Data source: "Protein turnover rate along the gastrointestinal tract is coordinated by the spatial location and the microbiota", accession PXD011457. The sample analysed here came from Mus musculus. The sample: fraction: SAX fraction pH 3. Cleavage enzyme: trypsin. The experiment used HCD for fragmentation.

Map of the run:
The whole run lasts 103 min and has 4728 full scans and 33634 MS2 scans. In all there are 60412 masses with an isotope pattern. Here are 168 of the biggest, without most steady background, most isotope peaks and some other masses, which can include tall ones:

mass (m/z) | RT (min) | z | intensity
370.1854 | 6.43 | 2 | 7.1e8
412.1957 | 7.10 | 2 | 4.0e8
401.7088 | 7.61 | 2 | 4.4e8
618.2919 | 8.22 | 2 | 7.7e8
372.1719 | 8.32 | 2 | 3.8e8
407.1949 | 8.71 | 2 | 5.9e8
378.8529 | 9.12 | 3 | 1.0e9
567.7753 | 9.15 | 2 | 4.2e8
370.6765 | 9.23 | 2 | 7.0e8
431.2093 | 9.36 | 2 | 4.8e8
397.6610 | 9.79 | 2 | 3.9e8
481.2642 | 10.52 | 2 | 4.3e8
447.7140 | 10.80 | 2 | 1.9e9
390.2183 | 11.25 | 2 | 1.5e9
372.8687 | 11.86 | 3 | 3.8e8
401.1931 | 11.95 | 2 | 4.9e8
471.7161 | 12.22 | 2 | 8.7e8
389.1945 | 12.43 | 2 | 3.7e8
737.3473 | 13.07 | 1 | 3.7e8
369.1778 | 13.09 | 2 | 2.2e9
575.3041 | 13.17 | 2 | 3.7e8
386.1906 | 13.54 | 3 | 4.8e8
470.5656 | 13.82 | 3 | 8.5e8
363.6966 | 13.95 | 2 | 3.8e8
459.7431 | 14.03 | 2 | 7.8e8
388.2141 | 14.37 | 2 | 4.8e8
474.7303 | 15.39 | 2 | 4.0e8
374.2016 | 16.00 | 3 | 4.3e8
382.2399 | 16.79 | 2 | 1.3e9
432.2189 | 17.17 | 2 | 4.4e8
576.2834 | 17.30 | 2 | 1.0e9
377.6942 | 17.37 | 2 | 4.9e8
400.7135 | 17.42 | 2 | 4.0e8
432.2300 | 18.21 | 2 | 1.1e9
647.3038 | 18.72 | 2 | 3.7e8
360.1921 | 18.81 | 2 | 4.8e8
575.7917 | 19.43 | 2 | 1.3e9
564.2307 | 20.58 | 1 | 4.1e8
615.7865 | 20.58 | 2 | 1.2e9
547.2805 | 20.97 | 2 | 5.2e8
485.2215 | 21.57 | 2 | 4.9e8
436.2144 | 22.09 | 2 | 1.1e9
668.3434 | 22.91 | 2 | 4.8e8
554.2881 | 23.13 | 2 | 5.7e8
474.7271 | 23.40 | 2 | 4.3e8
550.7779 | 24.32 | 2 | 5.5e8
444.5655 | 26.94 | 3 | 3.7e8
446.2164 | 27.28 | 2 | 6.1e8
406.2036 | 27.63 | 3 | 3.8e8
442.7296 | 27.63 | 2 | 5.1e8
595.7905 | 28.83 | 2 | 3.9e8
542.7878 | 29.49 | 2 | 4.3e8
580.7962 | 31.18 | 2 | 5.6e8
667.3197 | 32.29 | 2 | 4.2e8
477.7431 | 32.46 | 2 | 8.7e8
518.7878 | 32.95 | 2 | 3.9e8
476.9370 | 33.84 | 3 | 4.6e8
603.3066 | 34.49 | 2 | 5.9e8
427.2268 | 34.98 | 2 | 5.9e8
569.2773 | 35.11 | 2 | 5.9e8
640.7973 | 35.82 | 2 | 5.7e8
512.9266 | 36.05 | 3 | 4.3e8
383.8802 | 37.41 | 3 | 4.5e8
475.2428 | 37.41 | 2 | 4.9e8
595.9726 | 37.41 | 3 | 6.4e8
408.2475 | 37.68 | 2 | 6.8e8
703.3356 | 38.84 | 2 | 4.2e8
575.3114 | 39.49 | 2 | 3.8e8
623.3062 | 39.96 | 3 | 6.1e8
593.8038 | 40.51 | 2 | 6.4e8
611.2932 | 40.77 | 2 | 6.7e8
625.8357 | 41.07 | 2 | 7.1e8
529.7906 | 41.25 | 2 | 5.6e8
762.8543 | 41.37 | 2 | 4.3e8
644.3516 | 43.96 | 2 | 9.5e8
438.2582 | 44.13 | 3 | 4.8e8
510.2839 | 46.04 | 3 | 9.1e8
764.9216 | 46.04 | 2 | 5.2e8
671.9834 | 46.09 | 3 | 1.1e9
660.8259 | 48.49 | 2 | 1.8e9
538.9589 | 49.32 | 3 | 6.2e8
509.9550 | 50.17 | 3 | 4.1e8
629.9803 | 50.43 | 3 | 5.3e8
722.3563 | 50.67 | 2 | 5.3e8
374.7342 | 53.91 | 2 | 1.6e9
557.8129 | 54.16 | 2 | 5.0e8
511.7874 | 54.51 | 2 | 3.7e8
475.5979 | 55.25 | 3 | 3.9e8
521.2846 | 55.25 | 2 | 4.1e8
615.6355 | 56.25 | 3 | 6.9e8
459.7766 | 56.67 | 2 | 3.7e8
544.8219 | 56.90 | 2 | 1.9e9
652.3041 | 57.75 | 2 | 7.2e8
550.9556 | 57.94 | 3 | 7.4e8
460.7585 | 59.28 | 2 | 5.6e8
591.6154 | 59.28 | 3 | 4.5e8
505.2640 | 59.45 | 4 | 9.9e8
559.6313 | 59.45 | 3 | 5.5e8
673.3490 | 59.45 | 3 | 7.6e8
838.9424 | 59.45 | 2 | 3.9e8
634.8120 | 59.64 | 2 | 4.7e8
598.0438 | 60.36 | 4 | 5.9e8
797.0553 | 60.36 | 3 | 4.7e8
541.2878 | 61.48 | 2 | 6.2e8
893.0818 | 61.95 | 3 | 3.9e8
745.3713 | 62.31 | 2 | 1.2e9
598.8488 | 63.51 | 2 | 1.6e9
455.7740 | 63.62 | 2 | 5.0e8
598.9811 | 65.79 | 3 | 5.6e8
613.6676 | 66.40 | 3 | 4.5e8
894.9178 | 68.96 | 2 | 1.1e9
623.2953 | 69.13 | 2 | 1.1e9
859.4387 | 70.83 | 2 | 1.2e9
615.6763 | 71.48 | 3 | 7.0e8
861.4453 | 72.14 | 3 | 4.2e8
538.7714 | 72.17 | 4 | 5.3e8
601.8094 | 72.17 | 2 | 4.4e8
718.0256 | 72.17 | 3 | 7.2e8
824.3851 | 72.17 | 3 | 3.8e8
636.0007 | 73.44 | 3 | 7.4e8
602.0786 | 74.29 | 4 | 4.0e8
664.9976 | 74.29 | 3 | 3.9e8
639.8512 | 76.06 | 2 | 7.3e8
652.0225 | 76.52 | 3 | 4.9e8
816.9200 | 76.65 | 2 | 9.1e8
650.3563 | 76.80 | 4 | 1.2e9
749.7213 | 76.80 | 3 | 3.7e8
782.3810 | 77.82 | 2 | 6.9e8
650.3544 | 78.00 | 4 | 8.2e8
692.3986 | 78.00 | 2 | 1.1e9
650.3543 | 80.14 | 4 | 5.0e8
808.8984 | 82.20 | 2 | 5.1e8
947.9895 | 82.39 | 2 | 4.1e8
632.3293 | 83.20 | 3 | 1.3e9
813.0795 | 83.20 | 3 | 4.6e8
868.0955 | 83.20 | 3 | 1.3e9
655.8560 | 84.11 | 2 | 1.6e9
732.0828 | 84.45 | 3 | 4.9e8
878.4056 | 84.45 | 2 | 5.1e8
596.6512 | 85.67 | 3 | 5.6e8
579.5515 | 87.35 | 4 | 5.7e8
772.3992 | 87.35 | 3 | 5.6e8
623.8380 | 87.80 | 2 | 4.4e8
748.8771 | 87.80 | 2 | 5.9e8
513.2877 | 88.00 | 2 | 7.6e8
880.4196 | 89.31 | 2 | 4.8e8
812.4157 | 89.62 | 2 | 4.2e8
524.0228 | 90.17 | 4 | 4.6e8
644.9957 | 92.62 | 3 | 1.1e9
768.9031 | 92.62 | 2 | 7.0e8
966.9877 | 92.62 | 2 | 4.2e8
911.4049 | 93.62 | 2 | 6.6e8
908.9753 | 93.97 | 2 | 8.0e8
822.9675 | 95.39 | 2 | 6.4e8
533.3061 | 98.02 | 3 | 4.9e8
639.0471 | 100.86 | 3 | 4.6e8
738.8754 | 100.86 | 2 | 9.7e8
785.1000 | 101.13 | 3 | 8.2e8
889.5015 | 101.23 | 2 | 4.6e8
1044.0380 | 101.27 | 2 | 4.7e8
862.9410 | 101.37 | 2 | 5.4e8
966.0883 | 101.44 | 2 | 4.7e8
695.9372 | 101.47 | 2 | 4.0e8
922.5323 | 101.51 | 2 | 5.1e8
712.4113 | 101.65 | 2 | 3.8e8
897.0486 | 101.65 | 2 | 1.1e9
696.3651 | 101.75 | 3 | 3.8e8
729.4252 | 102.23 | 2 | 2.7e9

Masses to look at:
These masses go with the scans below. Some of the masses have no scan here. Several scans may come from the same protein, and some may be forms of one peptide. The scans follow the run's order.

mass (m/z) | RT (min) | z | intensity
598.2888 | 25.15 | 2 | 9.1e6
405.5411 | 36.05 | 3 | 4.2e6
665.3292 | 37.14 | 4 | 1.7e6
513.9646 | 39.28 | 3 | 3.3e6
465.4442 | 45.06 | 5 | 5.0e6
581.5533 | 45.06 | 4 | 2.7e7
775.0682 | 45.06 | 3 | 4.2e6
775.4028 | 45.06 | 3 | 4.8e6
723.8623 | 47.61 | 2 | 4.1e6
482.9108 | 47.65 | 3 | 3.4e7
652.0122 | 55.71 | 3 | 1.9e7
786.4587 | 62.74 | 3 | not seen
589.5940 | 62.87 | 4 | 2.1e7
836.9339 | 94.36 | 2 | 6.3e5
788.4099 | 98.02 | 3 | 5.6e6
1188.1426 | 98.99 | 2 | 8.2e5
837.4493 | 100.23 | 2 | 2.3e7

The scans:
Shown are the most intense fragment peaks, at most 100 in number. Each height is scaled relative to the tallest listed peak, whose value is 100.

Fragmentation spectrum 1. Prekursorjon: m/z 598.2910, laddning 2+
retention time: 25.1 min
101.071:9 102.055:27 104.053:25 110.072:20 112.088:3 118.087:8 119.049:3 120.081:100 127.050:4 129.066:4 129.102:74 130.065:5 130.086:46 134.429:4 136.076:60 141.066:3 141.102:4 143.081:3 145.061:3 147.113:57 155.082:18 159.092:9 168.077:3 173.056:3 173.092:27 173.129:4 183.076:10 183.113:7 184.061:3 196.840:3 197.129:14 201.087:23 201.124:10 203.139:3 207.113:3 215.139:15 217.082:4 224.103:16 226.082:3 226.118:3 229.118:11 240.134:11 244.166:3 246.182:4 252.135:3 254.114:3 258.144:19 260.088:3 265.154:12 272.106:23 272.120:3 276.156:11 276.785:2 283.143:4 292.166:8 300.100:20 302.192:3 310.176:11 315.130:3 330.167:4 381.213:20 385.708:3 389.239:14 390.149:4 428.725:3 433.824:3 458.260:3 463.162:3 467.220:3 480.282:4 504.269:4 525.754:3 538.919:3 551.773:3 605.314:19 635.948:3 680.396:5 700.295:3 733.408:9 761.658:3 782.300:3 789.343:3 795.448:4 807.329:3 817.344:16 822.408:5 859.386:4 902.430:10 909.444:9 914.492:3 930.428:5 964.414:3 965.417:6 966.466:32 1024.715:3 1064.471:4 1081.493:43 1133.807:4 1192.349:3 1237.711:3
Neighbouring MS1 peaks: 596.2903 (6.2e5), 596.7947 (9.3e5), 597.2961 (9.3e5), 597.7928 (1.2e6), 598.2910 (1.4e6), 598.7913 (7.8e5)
Identified fragments: -
Possible sequences: unidentified

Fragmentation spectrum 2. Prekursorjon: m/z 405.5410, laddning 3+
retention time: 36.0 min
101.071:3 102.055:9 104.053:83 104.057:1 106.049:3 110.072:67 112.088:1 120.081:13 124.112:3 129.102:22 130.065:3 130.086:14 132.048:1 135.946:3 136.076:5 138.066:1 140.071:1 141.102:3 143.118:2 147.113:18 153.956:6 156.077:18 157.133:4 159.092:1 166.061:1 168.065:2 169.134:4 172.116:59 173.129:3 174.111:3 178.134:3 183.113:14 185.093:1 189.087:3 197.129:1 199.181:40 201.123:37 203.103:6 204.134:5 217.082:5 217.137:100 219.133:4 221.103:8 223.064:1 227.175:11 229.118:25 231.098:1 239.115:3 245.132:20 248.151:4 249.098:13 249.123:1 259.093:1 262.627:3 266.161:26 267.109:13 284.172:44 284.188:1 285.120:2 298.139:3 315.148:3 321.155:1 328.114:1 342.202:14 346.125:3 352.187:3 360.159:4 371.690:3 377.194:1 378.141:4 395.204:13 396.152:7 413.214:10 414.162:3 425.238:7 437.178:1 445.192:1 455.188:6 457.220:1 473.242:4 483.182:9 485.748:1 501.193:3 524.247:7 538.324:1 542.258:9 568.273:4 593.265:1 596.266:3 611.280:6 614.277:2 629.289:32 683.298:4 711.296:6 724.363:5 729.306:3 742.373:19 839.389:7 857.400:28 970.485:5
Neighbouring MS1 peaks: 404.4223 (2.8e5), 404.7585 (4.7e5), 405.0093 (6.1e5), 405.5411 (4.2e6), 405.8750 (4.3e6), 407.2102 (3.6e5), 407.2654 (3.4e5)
Identified fragments: 147.113 is y1; 284.172 is y2; 413.214 is y3; 542.258 is y4; 629.289 is y5; 315.148 is y5(2+); 742.373 is y6; 371.690 is y6(2+); 857.400 is y7; 970.485 is y8; 485.748 is y8(2+); 245.132 is b2; 473.242 is b4; 129.102 is y1-H2O; 130.086 is y1-NH3; 266.161 is y2-H2O; 395.204 is y3-H2O; 524.247 is y4-H2O; 262.627 is y4-H2O(2+); 611.280 is y5-H2O; 724.363 is y6-H2O; 839.389 is y7-H2O; 217.137 is a2; 173.129 is internal LS-CO; 183.113 is internal LS-H2O; 189.087 is internal SE-CO; 199.181 is internal LL-CO; 201.123 is internal LS; 217.082 is internal SE; 227.175 is internal LL; 229.118 is internal LD; 231.098 is internal EE-CO; 239.115 is internal EH-CO; 249.098 is internal EH-H2O; 259.093 is internal EE; 267.109 is internal EH; 328.114 is internal SEE-H2O; 342.202 is internal LLD; 346.125 is internal SEE; 378.141 is internal EEH-H2O; 396.152 is internal EEH; 445.192 is internal DLSE; 483.182 is internal SEEH; 102.055 is imm. E; 104.053 is imm. M; 110.072 is imm. H
Possible sequences:
1. MLLDLSEEHK (99%)

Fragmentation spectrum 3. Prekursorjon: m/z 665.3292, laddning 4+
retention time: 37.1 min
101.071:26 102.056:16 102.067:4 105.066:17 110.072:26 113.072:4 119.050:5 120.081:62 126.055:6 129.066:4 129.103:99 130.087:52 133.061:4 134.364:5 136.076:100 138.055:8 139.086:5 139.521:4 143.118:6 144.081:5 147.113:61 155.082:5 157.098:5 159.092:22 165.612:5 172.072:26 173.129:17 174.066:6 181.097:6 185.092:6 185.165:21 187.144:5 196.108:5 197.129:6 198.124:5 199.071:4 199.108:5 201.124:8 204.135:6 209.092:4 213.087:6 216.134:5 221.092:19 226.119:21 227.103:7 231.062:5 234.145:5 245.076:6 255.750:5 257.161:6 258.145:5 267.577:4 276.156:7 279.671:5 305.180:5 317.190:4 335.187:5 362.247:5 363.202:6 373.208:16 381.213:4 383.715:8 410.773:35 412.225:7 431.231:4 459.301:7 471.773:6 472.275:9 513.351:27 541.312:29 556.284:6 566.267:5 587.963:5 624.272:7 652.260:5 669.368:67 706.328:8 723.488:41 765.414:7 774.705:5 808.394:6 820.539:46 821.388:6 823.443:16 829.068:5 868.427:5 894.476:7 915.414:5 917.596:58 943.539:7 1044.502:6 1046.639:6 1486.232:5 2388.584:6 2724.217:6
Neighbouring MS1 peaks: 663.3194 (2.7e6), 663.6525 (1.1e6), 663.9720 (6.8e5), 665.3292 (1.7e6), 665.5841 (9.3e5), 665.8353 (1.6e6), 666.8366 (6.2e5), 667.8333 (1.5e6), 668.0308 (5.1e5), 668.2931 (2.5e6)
Identified fragments: 147.113 is y1; 513.351 is y4; 723.488 is y6; 362.247 is y6(2+); 820.539 is y7; 410.773 is y7(2+); 917.596 is y8; 459.301 is y8(2+); 1046.639 is y9; 541.312 is b5; 669.368 is b6; 335.187 is b6(2+); 383.715 is b7(2+); 823.443 is b8; 412.225 is b8(2+); 894.476 is b9; 129.103 is y1-H2O; 130.087 is y1-NH3; 185.165 is a2; 226.119 is internal PGA; 101.071 is imm. Q; 102.056 is imm. E
Possible sequences:
1. IVRGDQPGASGDNDDDEPPPLPRLK (90%)

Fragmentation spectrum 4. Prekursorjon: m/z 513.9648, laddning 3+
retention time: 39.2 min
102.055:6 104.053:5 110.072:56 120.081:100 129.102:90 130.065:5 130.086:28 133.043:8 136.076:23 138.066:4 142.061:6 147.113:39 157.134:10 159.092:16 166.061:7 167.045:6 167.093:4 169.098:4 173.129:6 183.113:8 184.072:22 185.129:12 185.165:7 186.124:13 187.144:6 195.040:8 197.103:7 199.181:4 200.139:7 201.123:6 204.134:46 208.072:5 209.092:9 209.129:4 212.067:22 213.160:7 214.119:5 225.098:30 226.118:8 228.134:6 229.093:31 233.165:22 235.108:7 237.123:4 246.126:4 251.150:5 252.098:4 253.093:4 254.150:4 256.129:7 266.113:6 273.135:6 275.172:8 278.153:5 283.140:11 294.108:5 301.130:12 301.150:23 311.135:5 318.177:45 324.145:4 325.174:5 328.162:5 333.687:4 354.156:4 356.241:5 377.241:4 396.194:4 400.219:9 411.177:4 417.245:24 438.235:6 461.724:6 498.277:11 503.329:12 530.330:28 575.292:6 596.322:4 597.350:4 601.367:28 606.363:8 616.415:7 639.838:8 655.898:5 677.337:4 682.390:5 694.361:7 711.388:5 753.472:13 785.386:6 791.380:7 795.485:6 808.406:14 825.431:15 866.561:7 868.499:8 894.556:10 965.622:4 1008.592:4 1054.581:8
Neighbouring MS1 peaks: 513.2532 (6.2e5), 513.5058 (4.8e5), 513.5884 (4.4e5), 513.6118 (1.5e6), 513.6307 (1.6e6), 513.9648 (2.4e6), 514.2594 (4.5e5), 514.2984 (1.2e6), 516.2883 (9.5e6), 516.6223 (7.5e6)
Identified fragments: 147.113 is y1; 204.134 is y2; 318.177 is y3; 417.245 is y4; 209.129 is y4(2+); 530.330 is y5; 601.367 is y6; 606.363 is y12(2+); 655.898 is y13(2+); 229.093 is b2; 328.162 is b3; 711.388 is b7; 825.431 is b8; 129.102 is y1-H2O; 130.086 is y1-NH3; 186.124 is y2-H2O; 301.150 is y3-NH3; 400.219 is y4-NH3; 212.067 is b2-NH3; 311.135 is b3-NH3; 694.361 is b7-NH3; 808.406 is b8-NH3
Possible sequences:
1. NNVGRGINIALVNGK isolated at M+1 (99%)

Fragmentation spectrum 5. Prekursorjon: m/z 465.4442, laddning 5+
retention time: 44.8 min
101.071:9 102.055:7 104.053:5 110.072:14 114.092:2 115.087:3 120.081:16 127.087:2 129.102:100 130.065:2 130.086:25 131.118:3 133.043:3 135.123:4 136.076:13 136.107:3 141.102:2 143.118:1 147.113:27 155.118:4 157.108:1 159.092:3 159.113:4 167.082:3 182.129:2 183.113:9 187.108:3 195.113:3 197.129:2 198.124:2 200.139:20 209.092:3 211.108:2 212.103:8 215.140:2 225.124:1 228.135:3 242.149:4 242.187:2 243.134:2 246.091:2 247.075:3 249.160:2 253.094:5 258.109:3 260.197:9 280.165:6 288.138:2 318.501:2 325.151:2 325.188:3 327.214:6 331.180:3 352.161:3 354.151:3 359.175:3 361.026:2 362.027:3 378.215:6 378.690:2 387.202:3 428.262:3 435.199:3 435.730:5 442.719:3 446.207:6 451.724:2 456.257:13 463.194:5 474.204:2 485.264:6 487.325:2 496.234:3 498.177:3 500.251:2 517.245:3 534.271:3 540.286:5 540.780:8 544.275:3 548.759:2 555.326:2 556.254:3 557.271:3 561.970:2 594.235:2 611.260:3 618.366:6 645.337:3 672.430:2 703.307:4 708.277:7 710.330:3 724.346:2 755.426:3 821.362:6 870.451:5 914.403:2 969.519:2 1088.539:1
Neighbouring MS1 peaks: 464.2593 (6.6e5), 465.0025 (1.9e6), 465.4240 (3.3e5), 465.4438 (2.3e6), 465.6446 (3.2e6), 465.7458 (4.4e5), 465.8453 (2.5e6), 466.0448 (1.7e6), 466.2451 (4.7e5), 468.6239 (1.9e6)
Identified fragments: 147.113 is y1; 260.197 is y2; 487.325 is y4; 618.366 is y5; 755.426 is y6; 378.215 is y6(2+); 870.451 is y7; 435.730 is y7(2+); 969.519 is y8; 485.264 is y8(2+); 200.139 is b2; 331.180 is b3; 446.207 is b4; 517.245 is b5; 645.337 is b6; 387.202 is b7(2+); 451.724 is b8(2+); 500.251 is b9(2+); 557.271 is b10(2+); 129.102 is y1-H2O; 130.086 is y1-NH3; 242.187 is y2-H2O; 540.286 is y9-H2O(2+); 540.780 is y9-NH3(2+); 182.129 is b2-H2O; 183.113 is b2-NH3; 378.690 is b7-NH3(2+); 442.719 is b8-H2O(2+); 548.759 is b10-NH3(2+); 325.188 is internal PNL; 352.161 is internal VDH; 359.175 is internal MNL; 496.234 is internal HMNL; 498.177 is internal DHMN; 101.071 is imm. Q; 102.055 is imm. E; 104.053 is imm. M; 110.072 is imm. H
Possible sequences:
1. AKMDAKQEPNLQVDHMNLLK (99%)

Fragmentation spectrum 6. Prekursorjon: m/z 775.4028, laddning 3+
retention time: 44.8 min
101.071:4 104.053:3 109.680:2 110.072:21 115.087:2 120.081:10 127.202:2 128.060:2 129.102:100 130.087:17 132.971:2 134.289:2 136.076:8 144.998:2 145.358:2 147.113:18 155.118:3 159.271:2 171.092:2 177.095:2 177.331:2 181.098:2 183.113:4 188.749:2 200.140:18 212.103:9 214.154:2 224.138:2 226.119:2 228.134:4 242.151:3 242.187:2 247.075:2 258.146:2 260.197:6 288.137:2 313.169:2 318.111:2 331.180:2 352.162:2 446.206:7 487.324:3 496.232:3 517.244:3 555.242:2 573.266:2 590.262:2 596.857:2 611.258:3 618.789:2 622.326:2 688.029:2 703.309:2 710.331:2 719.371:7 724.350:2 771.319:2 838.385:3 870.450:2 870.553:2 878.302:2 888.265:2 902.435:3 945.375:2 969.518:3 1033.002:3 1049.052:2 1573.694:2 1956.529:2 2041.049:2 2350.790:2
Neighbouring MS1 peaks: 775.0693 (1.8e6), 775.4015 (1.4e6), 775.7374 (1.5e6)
Identified fragments: 147.113 is y1; 260.197 is y2; 487.324 is y4; 870.450 is y7; 969.518 is y8; 200.140 is b2; 331.180 is b3; 446.206 is b4; 517.244 is b5; 902.435 is b8; 129.102 is y1-H2O; 130.087 is y1-NH3; 242.187 is y2-H2O; 183.113 is b2-NH3; 313.169 is b3-H2O; 318.111 is internal MDA; 352.162 is internal VDH; 496.232 is internal HMNL; 101.071 is imm. Q; 104.053 is imm. M; 110.072 is imm. H
Possible sequences:
1. AKMDAKQEPNLQVDHMNLLK isolated at M+1 (98%)

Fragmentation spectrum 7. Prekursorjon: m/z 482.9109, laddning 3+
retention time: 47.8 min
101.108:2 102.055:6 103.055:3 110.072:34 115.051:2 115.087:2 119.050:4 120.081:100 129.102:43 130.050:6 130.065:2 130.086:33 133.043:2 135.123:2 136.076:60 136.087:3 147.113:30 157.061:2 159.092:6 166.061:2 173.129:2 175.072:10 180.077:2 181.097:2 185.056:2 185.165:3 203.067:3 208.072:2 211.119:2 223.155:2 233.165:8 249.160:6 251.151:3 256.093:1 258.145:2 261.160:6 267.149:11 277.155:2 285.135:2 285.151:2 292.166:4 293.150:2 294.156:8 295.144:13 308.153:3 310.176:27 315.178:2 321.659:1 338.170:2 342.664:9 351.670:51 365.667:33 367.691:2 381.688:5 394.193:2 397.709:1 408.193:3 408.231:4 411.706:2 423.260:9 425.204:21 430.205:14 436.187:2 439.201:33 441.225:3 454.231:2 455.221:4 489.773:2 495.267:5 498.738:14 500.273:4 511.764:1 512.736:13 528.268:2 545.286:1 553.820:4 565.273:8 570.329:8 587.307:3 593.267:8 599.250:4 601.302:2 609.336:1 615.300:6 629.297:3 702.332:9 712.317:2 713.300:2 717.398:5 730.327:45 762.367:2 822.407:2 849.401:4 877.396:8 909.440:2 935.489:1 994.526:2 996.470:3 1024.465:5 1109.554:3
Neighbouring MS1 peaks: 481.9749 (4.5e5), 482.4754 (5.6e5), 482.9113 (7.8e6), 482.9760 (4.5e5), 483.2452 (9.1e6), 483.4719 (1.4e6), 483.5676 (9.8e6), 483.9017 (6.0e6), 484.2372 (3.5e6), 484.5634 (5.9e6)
Identified fragments: 147.113 is y1; 310.176 is y2; 423.260 is y3; 570.329 is y4; 717.398 is y5; 203.067 is b2; 430.205 is b4; 593.267 is b5; 730.327 is b6; 365.667 is b6(2+); 877.396 is b7; 439.201 is b7(2+); 1024.465 is b8; 512.736 is b8(2+); 129.102 is y1-H2O; 130.086 is y1-NH3; 292.166 is y2-H2O; 293.150 is y2-NH3; 277.155 is y4-NH3(2+); 185.056 is b2-H2O; 256.093 is b3-H2O; 712.317 is b6-H2O; 713.300 is b6-NH3; 175.072 is a2; 565.273 is a5; 702.332 is a6; 849.401 is a7; 996.470 is a8; 233.165 is internal FL-CO; 261.160 is internal FL; 267.149 is internal FF-CO; 285.135 is internal HF; 295.144 is internal FF; 315.178 is internal SAR; 408.231 is internal FFL; 528.268 is internal ARYH; 545.286 is internal HFFL; 101.108 is imm. K; 110.072 is imm. H; 120.081 is imm. F; 136.076 is imm. Y
Possible sequences:
1. DSARYHFFLYK (99%)

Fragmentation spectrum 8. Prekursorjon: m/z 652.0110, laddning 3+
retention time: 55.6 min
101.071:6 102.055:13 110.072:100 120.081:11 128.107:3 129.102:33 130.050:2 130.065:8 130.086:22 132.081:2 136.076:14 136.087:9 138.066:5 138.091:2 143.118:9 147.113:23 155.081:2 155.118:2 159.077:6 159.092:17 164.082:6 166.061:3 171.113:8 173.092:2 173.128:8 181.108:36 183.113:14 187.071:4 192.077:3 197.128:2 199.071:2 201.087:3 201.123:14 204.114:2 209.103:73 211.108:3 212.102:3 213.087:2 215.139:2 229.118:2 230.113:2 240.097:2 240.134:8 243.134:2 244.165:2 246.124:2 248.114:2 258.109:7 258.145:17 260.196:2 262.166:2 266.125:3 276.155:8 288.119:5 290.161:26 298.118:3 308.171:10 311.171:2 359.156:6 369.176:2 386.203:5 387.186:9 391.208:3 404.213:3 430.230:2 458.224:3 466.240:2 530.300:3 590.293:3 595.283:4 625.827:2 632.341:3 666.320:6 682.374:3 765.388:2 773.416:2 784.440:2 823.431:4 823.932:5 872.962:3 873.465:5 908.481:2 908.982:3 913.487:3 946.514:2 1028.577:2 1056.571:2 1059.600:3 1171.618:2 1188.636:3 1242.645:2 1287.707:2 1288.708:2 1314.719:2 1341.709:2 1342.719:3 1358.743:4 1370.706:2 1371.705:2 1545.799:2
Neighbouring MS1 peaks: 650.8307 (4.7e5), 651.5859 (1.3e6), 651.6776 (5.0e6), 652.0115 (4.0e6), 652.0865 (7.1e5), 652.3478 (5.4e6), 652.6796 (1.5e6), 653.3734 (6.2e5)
Identified fragments: 147.113 is y1; 276.155 is y2; 404.213 is y3; 590.293 is y4; 946.514 is y7; 1059.600 is y8; 530.300 is y8(2+); 1188.636 is y9; 1287.707 is y10; 1358.743 is y11; 823.431 is y14(2+); 872.962 is y15(2+); 908.481 is y16(2+); 209.103 is b2; 308.171 is b3; 466.240 is b5; 595.283 is b6; 666.320 is b7; 765.388 is b8; 625.827 is b12(2+); 682.374 is b13(2+); 129.102 is y1-H2O; 130.086 is y1-NH3; 258.145 is y2-H2O; 386.203 is y3-H2O; 387.186 is y3-NH3; 1171.618 is y9-NH3; 1341.709 is y11-NH3; 290.161 is b3-H2O; 391.208 is b4-H2O; 181.108 is a2; 143.118 is internal AV-CO; 159.077 is internal TG; 171.113 is internal AV; 173.092 is internal EA-CO; 173.128 is internal VT-CO; 183.113 is internal VT-H2O; 187.071 is internal GE; 201.087 is internal EA; 201.123 is internal VT; 211.108 is internal VE-H2O; 215.139 is internal EL-CO; 229.118 is internal VE; 230.113 is internal QE-CO; 240.097 is internal QE-H2O; 243.134 is internal EL; 258.109 is internal QE; 288.119 is internal TGE; 359.156 is internal TGEA; 101.071 is imm. Q; 102.055 is imm. E; 110.072 is imm. H; 159.092 is imm. W; 823.932 is y14(2+) 13C; 873.465 is y15(2+) 13C; 908.982 is y16(2+) 13C; 1288.708 is y10 13C; 1342.719 is y11-NH3 13C
Possible sequences:
1. HAVTGEAVELRSLWQEK isolated at M+1 (99%)

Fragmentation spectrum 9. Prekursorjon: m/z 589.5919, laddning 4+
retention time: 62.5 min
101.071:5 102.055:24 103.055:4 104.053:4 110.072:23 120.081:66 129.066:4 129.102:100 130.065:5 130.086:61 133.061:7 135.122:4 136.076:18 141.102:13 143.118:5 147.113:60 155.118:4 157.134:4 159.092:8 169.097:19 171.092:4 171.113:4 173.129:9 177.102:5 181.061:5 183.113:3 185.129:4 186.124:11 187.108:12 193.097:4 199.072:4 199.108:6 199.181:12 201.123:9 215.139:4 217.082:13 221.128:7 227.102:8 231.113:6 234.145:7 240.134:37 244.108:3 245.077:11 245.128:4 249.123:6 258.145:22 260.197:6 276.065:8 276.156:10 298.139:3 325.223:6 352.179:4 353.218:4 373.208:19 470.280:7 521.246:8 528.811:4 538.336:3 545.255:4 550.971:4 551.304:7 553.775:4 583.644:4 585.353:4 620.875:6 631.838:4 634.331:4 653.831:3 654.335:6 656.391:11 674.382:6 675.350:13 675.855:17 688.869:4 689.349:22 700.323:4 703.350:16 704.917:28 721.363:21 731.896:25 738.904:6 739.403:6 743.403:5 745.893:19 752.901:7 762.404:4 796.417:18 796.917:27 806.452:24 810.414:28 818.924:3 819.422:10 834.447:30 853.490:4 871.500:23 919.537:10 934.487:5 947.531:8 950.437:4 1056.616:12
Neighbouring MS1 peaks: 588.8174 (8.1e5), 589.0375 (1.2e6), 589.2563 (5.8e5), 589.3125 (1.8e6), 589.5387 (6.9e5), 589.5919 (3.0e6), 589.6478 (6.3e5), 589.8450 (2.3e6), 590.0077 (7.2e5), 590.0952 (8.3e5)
Identified fragments: 147.113 is y1; 234.145 is y2; 871.500 is y8; 1056.616 is y10; 528.811 is y10(2+); 585.353 is y11(2+); 620.875 is y12(2+); 656.391 is y13(2+); 704.917 is y14(2+); 470.280 is y14(3+); 521.246 is b4; 634.331 is b5; 721.363 is b6; 834.447 is b7; 947.531 is b8; 129.102 is y1-H2O; 130.086 is y1-NH3; 853.490 is y8-H2O; 703.350 is b6-H2O; 352.179 is b6-H2O(2+); 806.452 is a7; 919.537 is a8; 240.134 is internal PAA; 258.145 is internal VAS; 325.223 is internal KPV; 353.218 is internal LPAA; 538.336 is internal PAALGK; 136.076 is imm. Y
Possible sequences:
1. RYNSLSILPAALGKPVRDVASK (99%)

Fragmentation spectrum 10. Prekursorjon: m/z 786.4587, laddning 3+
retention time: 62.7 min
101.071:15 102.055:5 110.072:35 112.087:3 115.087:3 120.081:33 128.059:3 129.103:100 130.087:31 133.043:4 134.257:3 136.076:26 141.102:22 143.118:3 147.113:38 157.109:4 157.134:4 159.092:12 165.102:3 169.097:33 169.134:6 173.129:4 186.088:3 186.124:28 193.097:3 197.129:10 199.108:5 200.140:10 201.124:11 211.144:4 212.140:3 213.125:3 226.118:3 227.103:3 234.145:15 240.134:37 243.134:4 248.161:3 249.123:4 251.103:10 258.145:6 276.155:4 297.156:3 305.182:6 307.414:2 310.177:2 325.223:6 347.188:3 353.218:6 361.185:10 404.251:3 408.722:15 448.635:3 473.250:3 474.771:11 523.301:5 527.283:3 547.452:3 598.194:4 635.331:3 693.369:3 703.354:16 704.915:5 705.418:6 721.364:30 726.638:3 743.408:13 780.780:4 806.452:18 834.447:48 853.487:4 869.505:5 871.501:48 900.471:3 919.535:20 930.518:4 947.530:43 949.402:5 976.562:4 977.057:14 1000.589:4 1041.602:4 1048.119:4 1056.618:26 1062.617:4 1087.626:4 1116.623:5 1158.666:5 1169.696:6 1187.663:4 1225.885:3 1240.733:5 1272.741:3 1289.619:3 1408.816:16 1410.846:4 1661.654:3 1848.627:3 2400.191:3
Identified fragments: 147.113 is y1; 234.145 is y2; 305.182 is y3; 404.251 is y4; 871.501 is y8; 1056.618 is y10; 1169.696 is y11; 1240.733 is y12; 1408.816 is y14; 704.915 is y14(2+); 721.364 is b6; 361.185 is b6(2+); 834.447 is b7; 947.530 is b8; 976.562 is b18(2+); 129.103 is y1-H2O; 130.087 is y1-NH3; 853.487 is y8-H2O; 703.354 is b6-H2O; 408.722 is b7-H2O(2+); 693.369 is a6; 806.452 is a7; 919.535 is a8; 240.134 is internal PAA; 258.145 is internal VAS; 325.223 is internal KPV; 353.218 is internal LPAA; 112.087 is imm. R-NH3; 136.076 is imm. Y; 705.418 is y14(2+) 13C; 977.057 is b18(2+) 13C
Possible sequences:
1. RYNSLSILPAALGKPVRDVASK isolated at M+2 (99%)

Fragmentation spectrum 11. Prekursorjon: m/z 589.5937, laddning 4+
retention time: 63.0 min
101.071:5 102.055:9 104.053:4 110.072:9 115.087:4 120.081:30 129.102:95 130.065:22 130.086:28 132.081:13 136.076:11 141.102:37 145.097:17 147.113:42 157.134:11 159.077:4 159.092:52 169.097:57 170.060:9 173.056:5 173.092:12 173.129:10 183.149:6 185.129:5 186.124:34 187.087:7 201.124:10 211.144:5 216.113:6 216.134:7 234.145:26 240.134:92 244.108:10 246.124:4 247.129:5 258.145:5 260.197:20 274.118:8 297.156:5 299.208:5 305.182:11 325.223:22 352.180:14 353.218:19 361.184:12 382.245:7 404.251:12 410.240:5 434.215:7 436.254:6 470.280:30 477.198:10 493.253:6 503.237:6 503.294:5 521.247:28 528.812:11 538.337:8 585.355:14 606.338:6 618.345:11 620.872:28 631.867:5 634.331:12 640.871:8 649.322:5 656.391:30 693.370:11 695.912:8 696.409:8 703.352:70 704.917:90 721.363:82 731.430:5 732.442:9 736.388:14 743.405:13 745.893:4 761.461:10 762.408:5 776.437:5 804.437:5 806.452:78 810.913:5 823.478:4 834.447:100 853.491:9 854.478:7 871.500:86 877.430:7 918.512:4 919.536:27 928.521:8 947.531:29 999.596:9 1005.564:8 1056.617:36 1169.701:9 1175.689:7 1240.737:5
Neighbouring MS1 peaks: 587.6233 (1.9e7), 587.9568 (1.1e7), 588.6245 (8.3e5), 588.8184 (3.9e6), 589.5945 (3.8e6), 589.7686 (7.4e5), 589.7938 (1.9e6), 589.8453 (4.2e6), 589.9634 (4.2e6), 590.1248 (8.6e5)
Same precursor as scan 9. The peaks in common include scan 9's y8, y10, y10(2+), y11(2+), y12(2+), y13(2+), y14(2+) and y14(3+).
Identified fragments: 147.113 is y1; 234.145 is y2; 305.182 is y3; 404.251 is y4; 871.500 is y8; 436.254 is y8(2+); 999.596 is y9; 1056.617 is y10; 528.812 is y10(2+); 1169.701 is y11; 585.355 is y11(2+); 1240.737 is y12; 620.872 is y12(2+); 656.391 is y13(2+); 704.917 is y14(2+); 470.280 is y14(3+); 761.461 is y15(2+); 434.215 is b3; 521.247 is b4; 634.331 is b5; 721.363 is b6; 361.184 is b6(2+); 834.447 is b7; 947.531 is b8; 129.102 is y1-H2O; 130.086 is y1-NH3; 216.134 is y2-H2O; 853.491 is y8-H2O; 854.478 is y8-NH3; 695.912 is y14-H2O(2+); 696.409 is y14-NH3(2+); 503.237 is b4-H2O; 703.352 is b6-H2O; 352.180 is b6-H2O(2+); 493.253 is a4; 606.338 is a5; 693.370 is a6; 806.452 is a7; 919.536 is a8; 141.102 is internal PA-CO; 157.134 is internal AL-CO; 159.077 is internal AS; 169.097 is internal PA; 173.129 is internal SL-CO; 183.149 is internal LP-CO; 185.129 is internal AL; 186.124 is internal GK; 201.124 is internal SL; 211.144 is internal LP; 240.134 is internal PAA; 258.145 is internal VAS; 299.208 is internal LGK; 325.223 is internal KPV; 353.218 is internal LPAA; 382.245 is internal GKPV; 410.240 is internal PAALG; 538.337 is internal PAALGK; 136.076 is imm. Y
Possible sequences:
1. RYNSLSILPAALGKPVRDVASK (99%)

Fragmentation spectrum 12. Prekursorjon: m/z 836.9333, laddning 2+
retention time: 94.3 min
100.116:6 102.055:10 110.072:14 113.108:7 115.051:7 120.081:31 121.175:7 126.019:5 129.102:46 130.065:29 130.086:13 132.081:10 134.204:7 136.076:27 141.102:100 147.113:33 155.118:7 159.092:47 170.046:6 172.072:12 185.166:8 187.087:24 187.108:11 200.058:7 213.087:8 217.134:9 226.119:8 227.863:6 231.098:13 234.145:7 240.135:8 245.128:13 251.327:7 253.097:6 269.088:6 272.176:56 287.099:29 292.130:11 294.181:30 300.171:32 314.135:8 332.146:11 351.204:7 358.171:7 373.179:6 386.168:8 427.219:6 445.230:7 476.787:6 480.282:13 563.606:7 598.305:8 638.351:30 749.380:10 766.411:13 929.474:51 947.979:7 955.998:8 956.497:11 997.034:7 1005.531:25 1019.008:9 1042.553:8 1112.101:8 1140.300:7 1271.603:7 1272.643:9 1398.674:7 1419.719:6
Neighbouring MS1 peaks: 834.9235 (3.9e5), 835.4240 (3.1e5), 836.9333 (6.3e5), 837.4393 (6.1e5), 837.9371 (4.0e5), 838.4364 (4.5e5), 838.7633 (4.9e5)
Identified fragments: 147.113 is y1; 294.181 is y2; 480.282 is y4; 638.351 is y6; 766.411 is y7; 929.474 is y8; 1042.553 is y9; 1272.643 is y11; 300.171 is b2; 129.102 is y1-H2O; 130.086 is y1-NH3; 749.380 is y7-NH3; 272.176 is a2; 314.135 is internal TET-H2O; 332.146 is internal TET; 445.230 is internal TETI; 102.055 is imm. E; 120.081 is imm. F; 136.076 is imm. Y; 159.092 is imm. W
Possible sequences:
1. LWTETIYQSASVFK (99%)

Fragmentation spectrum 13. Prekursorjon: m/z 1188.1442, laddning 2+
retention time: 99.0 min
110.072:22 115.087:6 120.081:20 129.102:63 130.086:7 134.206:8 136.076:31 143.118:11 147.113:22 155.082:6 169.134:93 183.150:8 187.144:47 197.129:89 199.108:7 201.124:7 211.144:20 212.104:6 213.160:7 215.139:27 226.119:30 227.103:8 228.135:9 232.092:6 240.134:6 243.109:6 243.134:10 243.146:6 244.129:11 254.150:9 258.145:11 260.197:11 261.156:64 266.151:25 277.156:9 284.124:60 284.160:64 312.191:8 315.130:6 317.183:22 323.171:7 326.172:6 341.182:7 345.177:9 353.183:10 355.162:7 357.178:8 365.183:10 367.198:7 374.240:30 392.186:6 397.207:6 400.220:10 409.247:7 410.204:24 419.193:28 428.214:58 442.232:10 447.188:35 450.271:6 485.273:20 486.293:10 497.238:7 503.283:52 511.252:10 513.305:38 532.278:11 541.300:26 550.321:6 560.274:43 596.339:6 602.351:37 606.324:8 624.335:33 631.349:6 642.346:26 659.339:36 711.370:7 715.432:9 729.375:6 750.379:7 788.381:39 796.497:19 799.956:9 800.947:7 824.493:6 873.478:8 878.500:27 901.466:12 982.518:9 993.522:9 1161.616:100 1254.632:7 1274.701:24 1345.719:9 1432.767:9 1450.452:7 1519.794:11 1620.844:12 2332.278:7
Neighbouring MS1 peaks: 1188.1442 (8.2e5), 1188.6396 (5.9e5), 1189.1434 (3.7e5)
Identified fragments: 147.113 is y1; 261.156 is y2; 374.240 is y3; 503.283 is y4; 602.351 is y5; 715.432 is y6; 878.500 is y7; 993.522 is y8; 1161.616 is y10; 1274.701 is y11; 1432.767 is y13; 1519.794 is y14; 1620.844 is y15; 215.139 is b2; 312.191 is b3; 642.346 is b7; 129.102 is y1-H2O; 130.086 is y1-NH3; 243.146 is y2-H2O; 244.129 is y2-NH3; 485.273 is y4-H2O; 197.129 is b2-H2O; 624.335 is b7-H2O; 187.144 is a2; 232.092 is internal SSG; 240.134 is internal SGI-H2O; 258.145 is internal SGI; 266.151 is internal PVS-H2O; 284.124 is internal PAD; 284.160 is internal PVS; 345.177 is internal SSGI; 357.178 is internal EIN; 397.207 is internal LPAD; 428.214 is internal PVSSG; 447.188 is internal PADY; 541.300 is internal PVSSGI; 560.274 is internal PADYL; 659.339 is internal PADYLV; 136.076 is imm. Y
Possible sequences:
1. TIPVSSGITSSALPADYLVEINK (99%)

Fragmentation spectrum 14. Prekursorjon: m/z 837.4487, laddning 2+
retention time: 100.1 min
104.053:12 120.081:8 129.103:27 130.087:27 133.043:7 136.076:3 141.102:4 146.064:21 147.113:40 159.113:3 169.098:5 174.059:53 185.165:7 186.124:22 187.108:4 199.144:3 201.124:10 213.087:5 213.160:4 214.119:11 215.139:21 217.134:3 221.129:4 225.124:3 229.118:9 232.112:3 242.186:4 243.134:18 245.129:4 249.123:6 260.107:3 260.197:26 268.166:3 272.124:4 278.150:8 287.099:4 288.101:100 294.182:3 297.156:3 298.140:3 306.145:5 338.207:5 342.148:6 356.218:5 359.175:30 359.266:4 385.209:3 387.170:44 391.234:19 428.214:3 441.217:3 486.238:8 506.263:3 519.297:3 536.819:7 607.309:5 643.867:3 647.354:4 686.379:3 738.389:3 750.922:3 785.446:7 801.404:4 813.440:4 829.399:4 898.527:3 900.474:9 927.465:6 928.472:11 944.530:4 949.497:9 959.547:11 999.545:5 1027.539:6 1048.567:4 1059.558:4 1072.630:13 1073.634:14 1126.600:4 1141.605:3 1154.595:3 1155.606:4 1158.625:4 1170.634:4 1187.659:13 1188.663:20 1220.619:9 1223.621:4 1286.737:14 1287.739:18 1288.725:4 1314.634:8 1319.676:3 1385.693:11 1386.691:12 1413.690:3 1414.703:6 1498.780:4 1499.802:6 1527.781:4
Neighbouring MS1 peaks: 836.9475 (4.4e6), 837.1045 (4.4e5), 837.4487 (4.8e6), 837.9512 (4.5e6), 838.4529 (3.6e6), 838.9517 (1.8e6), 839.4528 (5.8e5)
Identified fragments: 147.113 is y1; 260.197 is y2; 359.266 is y3; 519.297 is y4; 647.354 is y6; 959.547 is y9; 1072.630 is y10; 536.819 is y10(2+); 1187.659 is y11; 1286.737 is y12; 643.867 is y12(2+); 928.472 is b8; 1027.539 is b9; 1155.606 is b11; 1414.703 is b13; 1527.781 is b14; 129.103 is y1-H2O; 130.087 is y1-NH3; 242.186 is y2-H2O; 1170.634 is y11-NH3; 900.474 is a8; 999.545 is a9; 385.209 is internal VDLG; 428.214 is internal NVVD; 104.053 is imm. M; 133.043 is imm. C(cam); 1073.634 is y10 13C; 1188.663 is y11 13C; 1287.739 is y12 13C
Possible sequences:
1. (+43.01)-MNVVDLGRVGAC(+57.02)VLK (85%)
2. something else (15%)

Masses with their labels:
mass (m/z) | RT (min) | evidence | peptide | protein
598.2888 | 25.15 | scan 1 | unknown | -
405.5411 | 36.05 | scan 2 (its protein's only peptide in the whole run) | MLLDLSEEHK | Commd2 (rests on one peptide)
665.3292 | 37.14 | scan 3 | IVRGDQPGASGDNDDDEPPPLPRLK | Pgrmc1
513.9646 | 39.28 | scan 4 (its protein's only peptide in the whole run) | NNVGRGINIALVNGK isolated at M+1 | Fam3c (rests on one peptide)
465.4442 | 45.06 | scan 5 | AKMDAKQEPNLQVDHMNLLK | Nucb1
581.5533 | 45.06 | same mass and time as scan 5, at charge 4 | AKMDAKQEPNLQVDHMNLLK | Nucb1
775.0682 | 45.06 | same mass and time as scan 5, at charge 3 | AKMDAKQEPNLQVDHMNLLK | Nucb1
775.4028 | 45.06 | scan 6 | AKMDAKQEPNLQVDHMNLLK isolated at M+1 | Nucb1
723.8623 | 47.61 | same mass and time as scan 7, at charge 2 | DSARYHFFLYK | Twf1
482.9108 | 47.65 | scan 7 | DSARYHFFLYK | Twf1
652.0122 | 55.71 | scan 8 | HAVTGEAVELRSLWQEK isolated at M+1 | Prxl2b
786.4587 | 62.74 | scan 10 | RYNSLSILPAALGKPVRDVASK isolated at M+2 | Prxl2b
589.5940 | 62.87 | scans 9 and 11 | RYNSLSILPAALGKPVRDVASK | Prxl2b
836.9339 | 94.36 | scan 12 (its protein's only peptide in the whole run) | LWTETIYQSASVFK | Sec14l1 (rests on one peptide)
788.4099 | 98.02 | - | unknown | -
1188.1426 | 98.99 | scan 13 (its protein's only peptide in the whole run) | TIPVSSGITSSALPADYLVEINK | Utrn (rests on one peptide)
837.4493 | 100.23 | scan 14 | (+43.01)-MNVVDLGRVGAC(+57.02)VLK | Prxl2b

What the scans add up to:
- Scans 8, 9, 10, 11 and 14: 3 peptides of Prostamide/prostaglandin F synthase (Prxl2b, Q9DB60). These scans cover residues 1-32 and 107-128 of its 201 residues.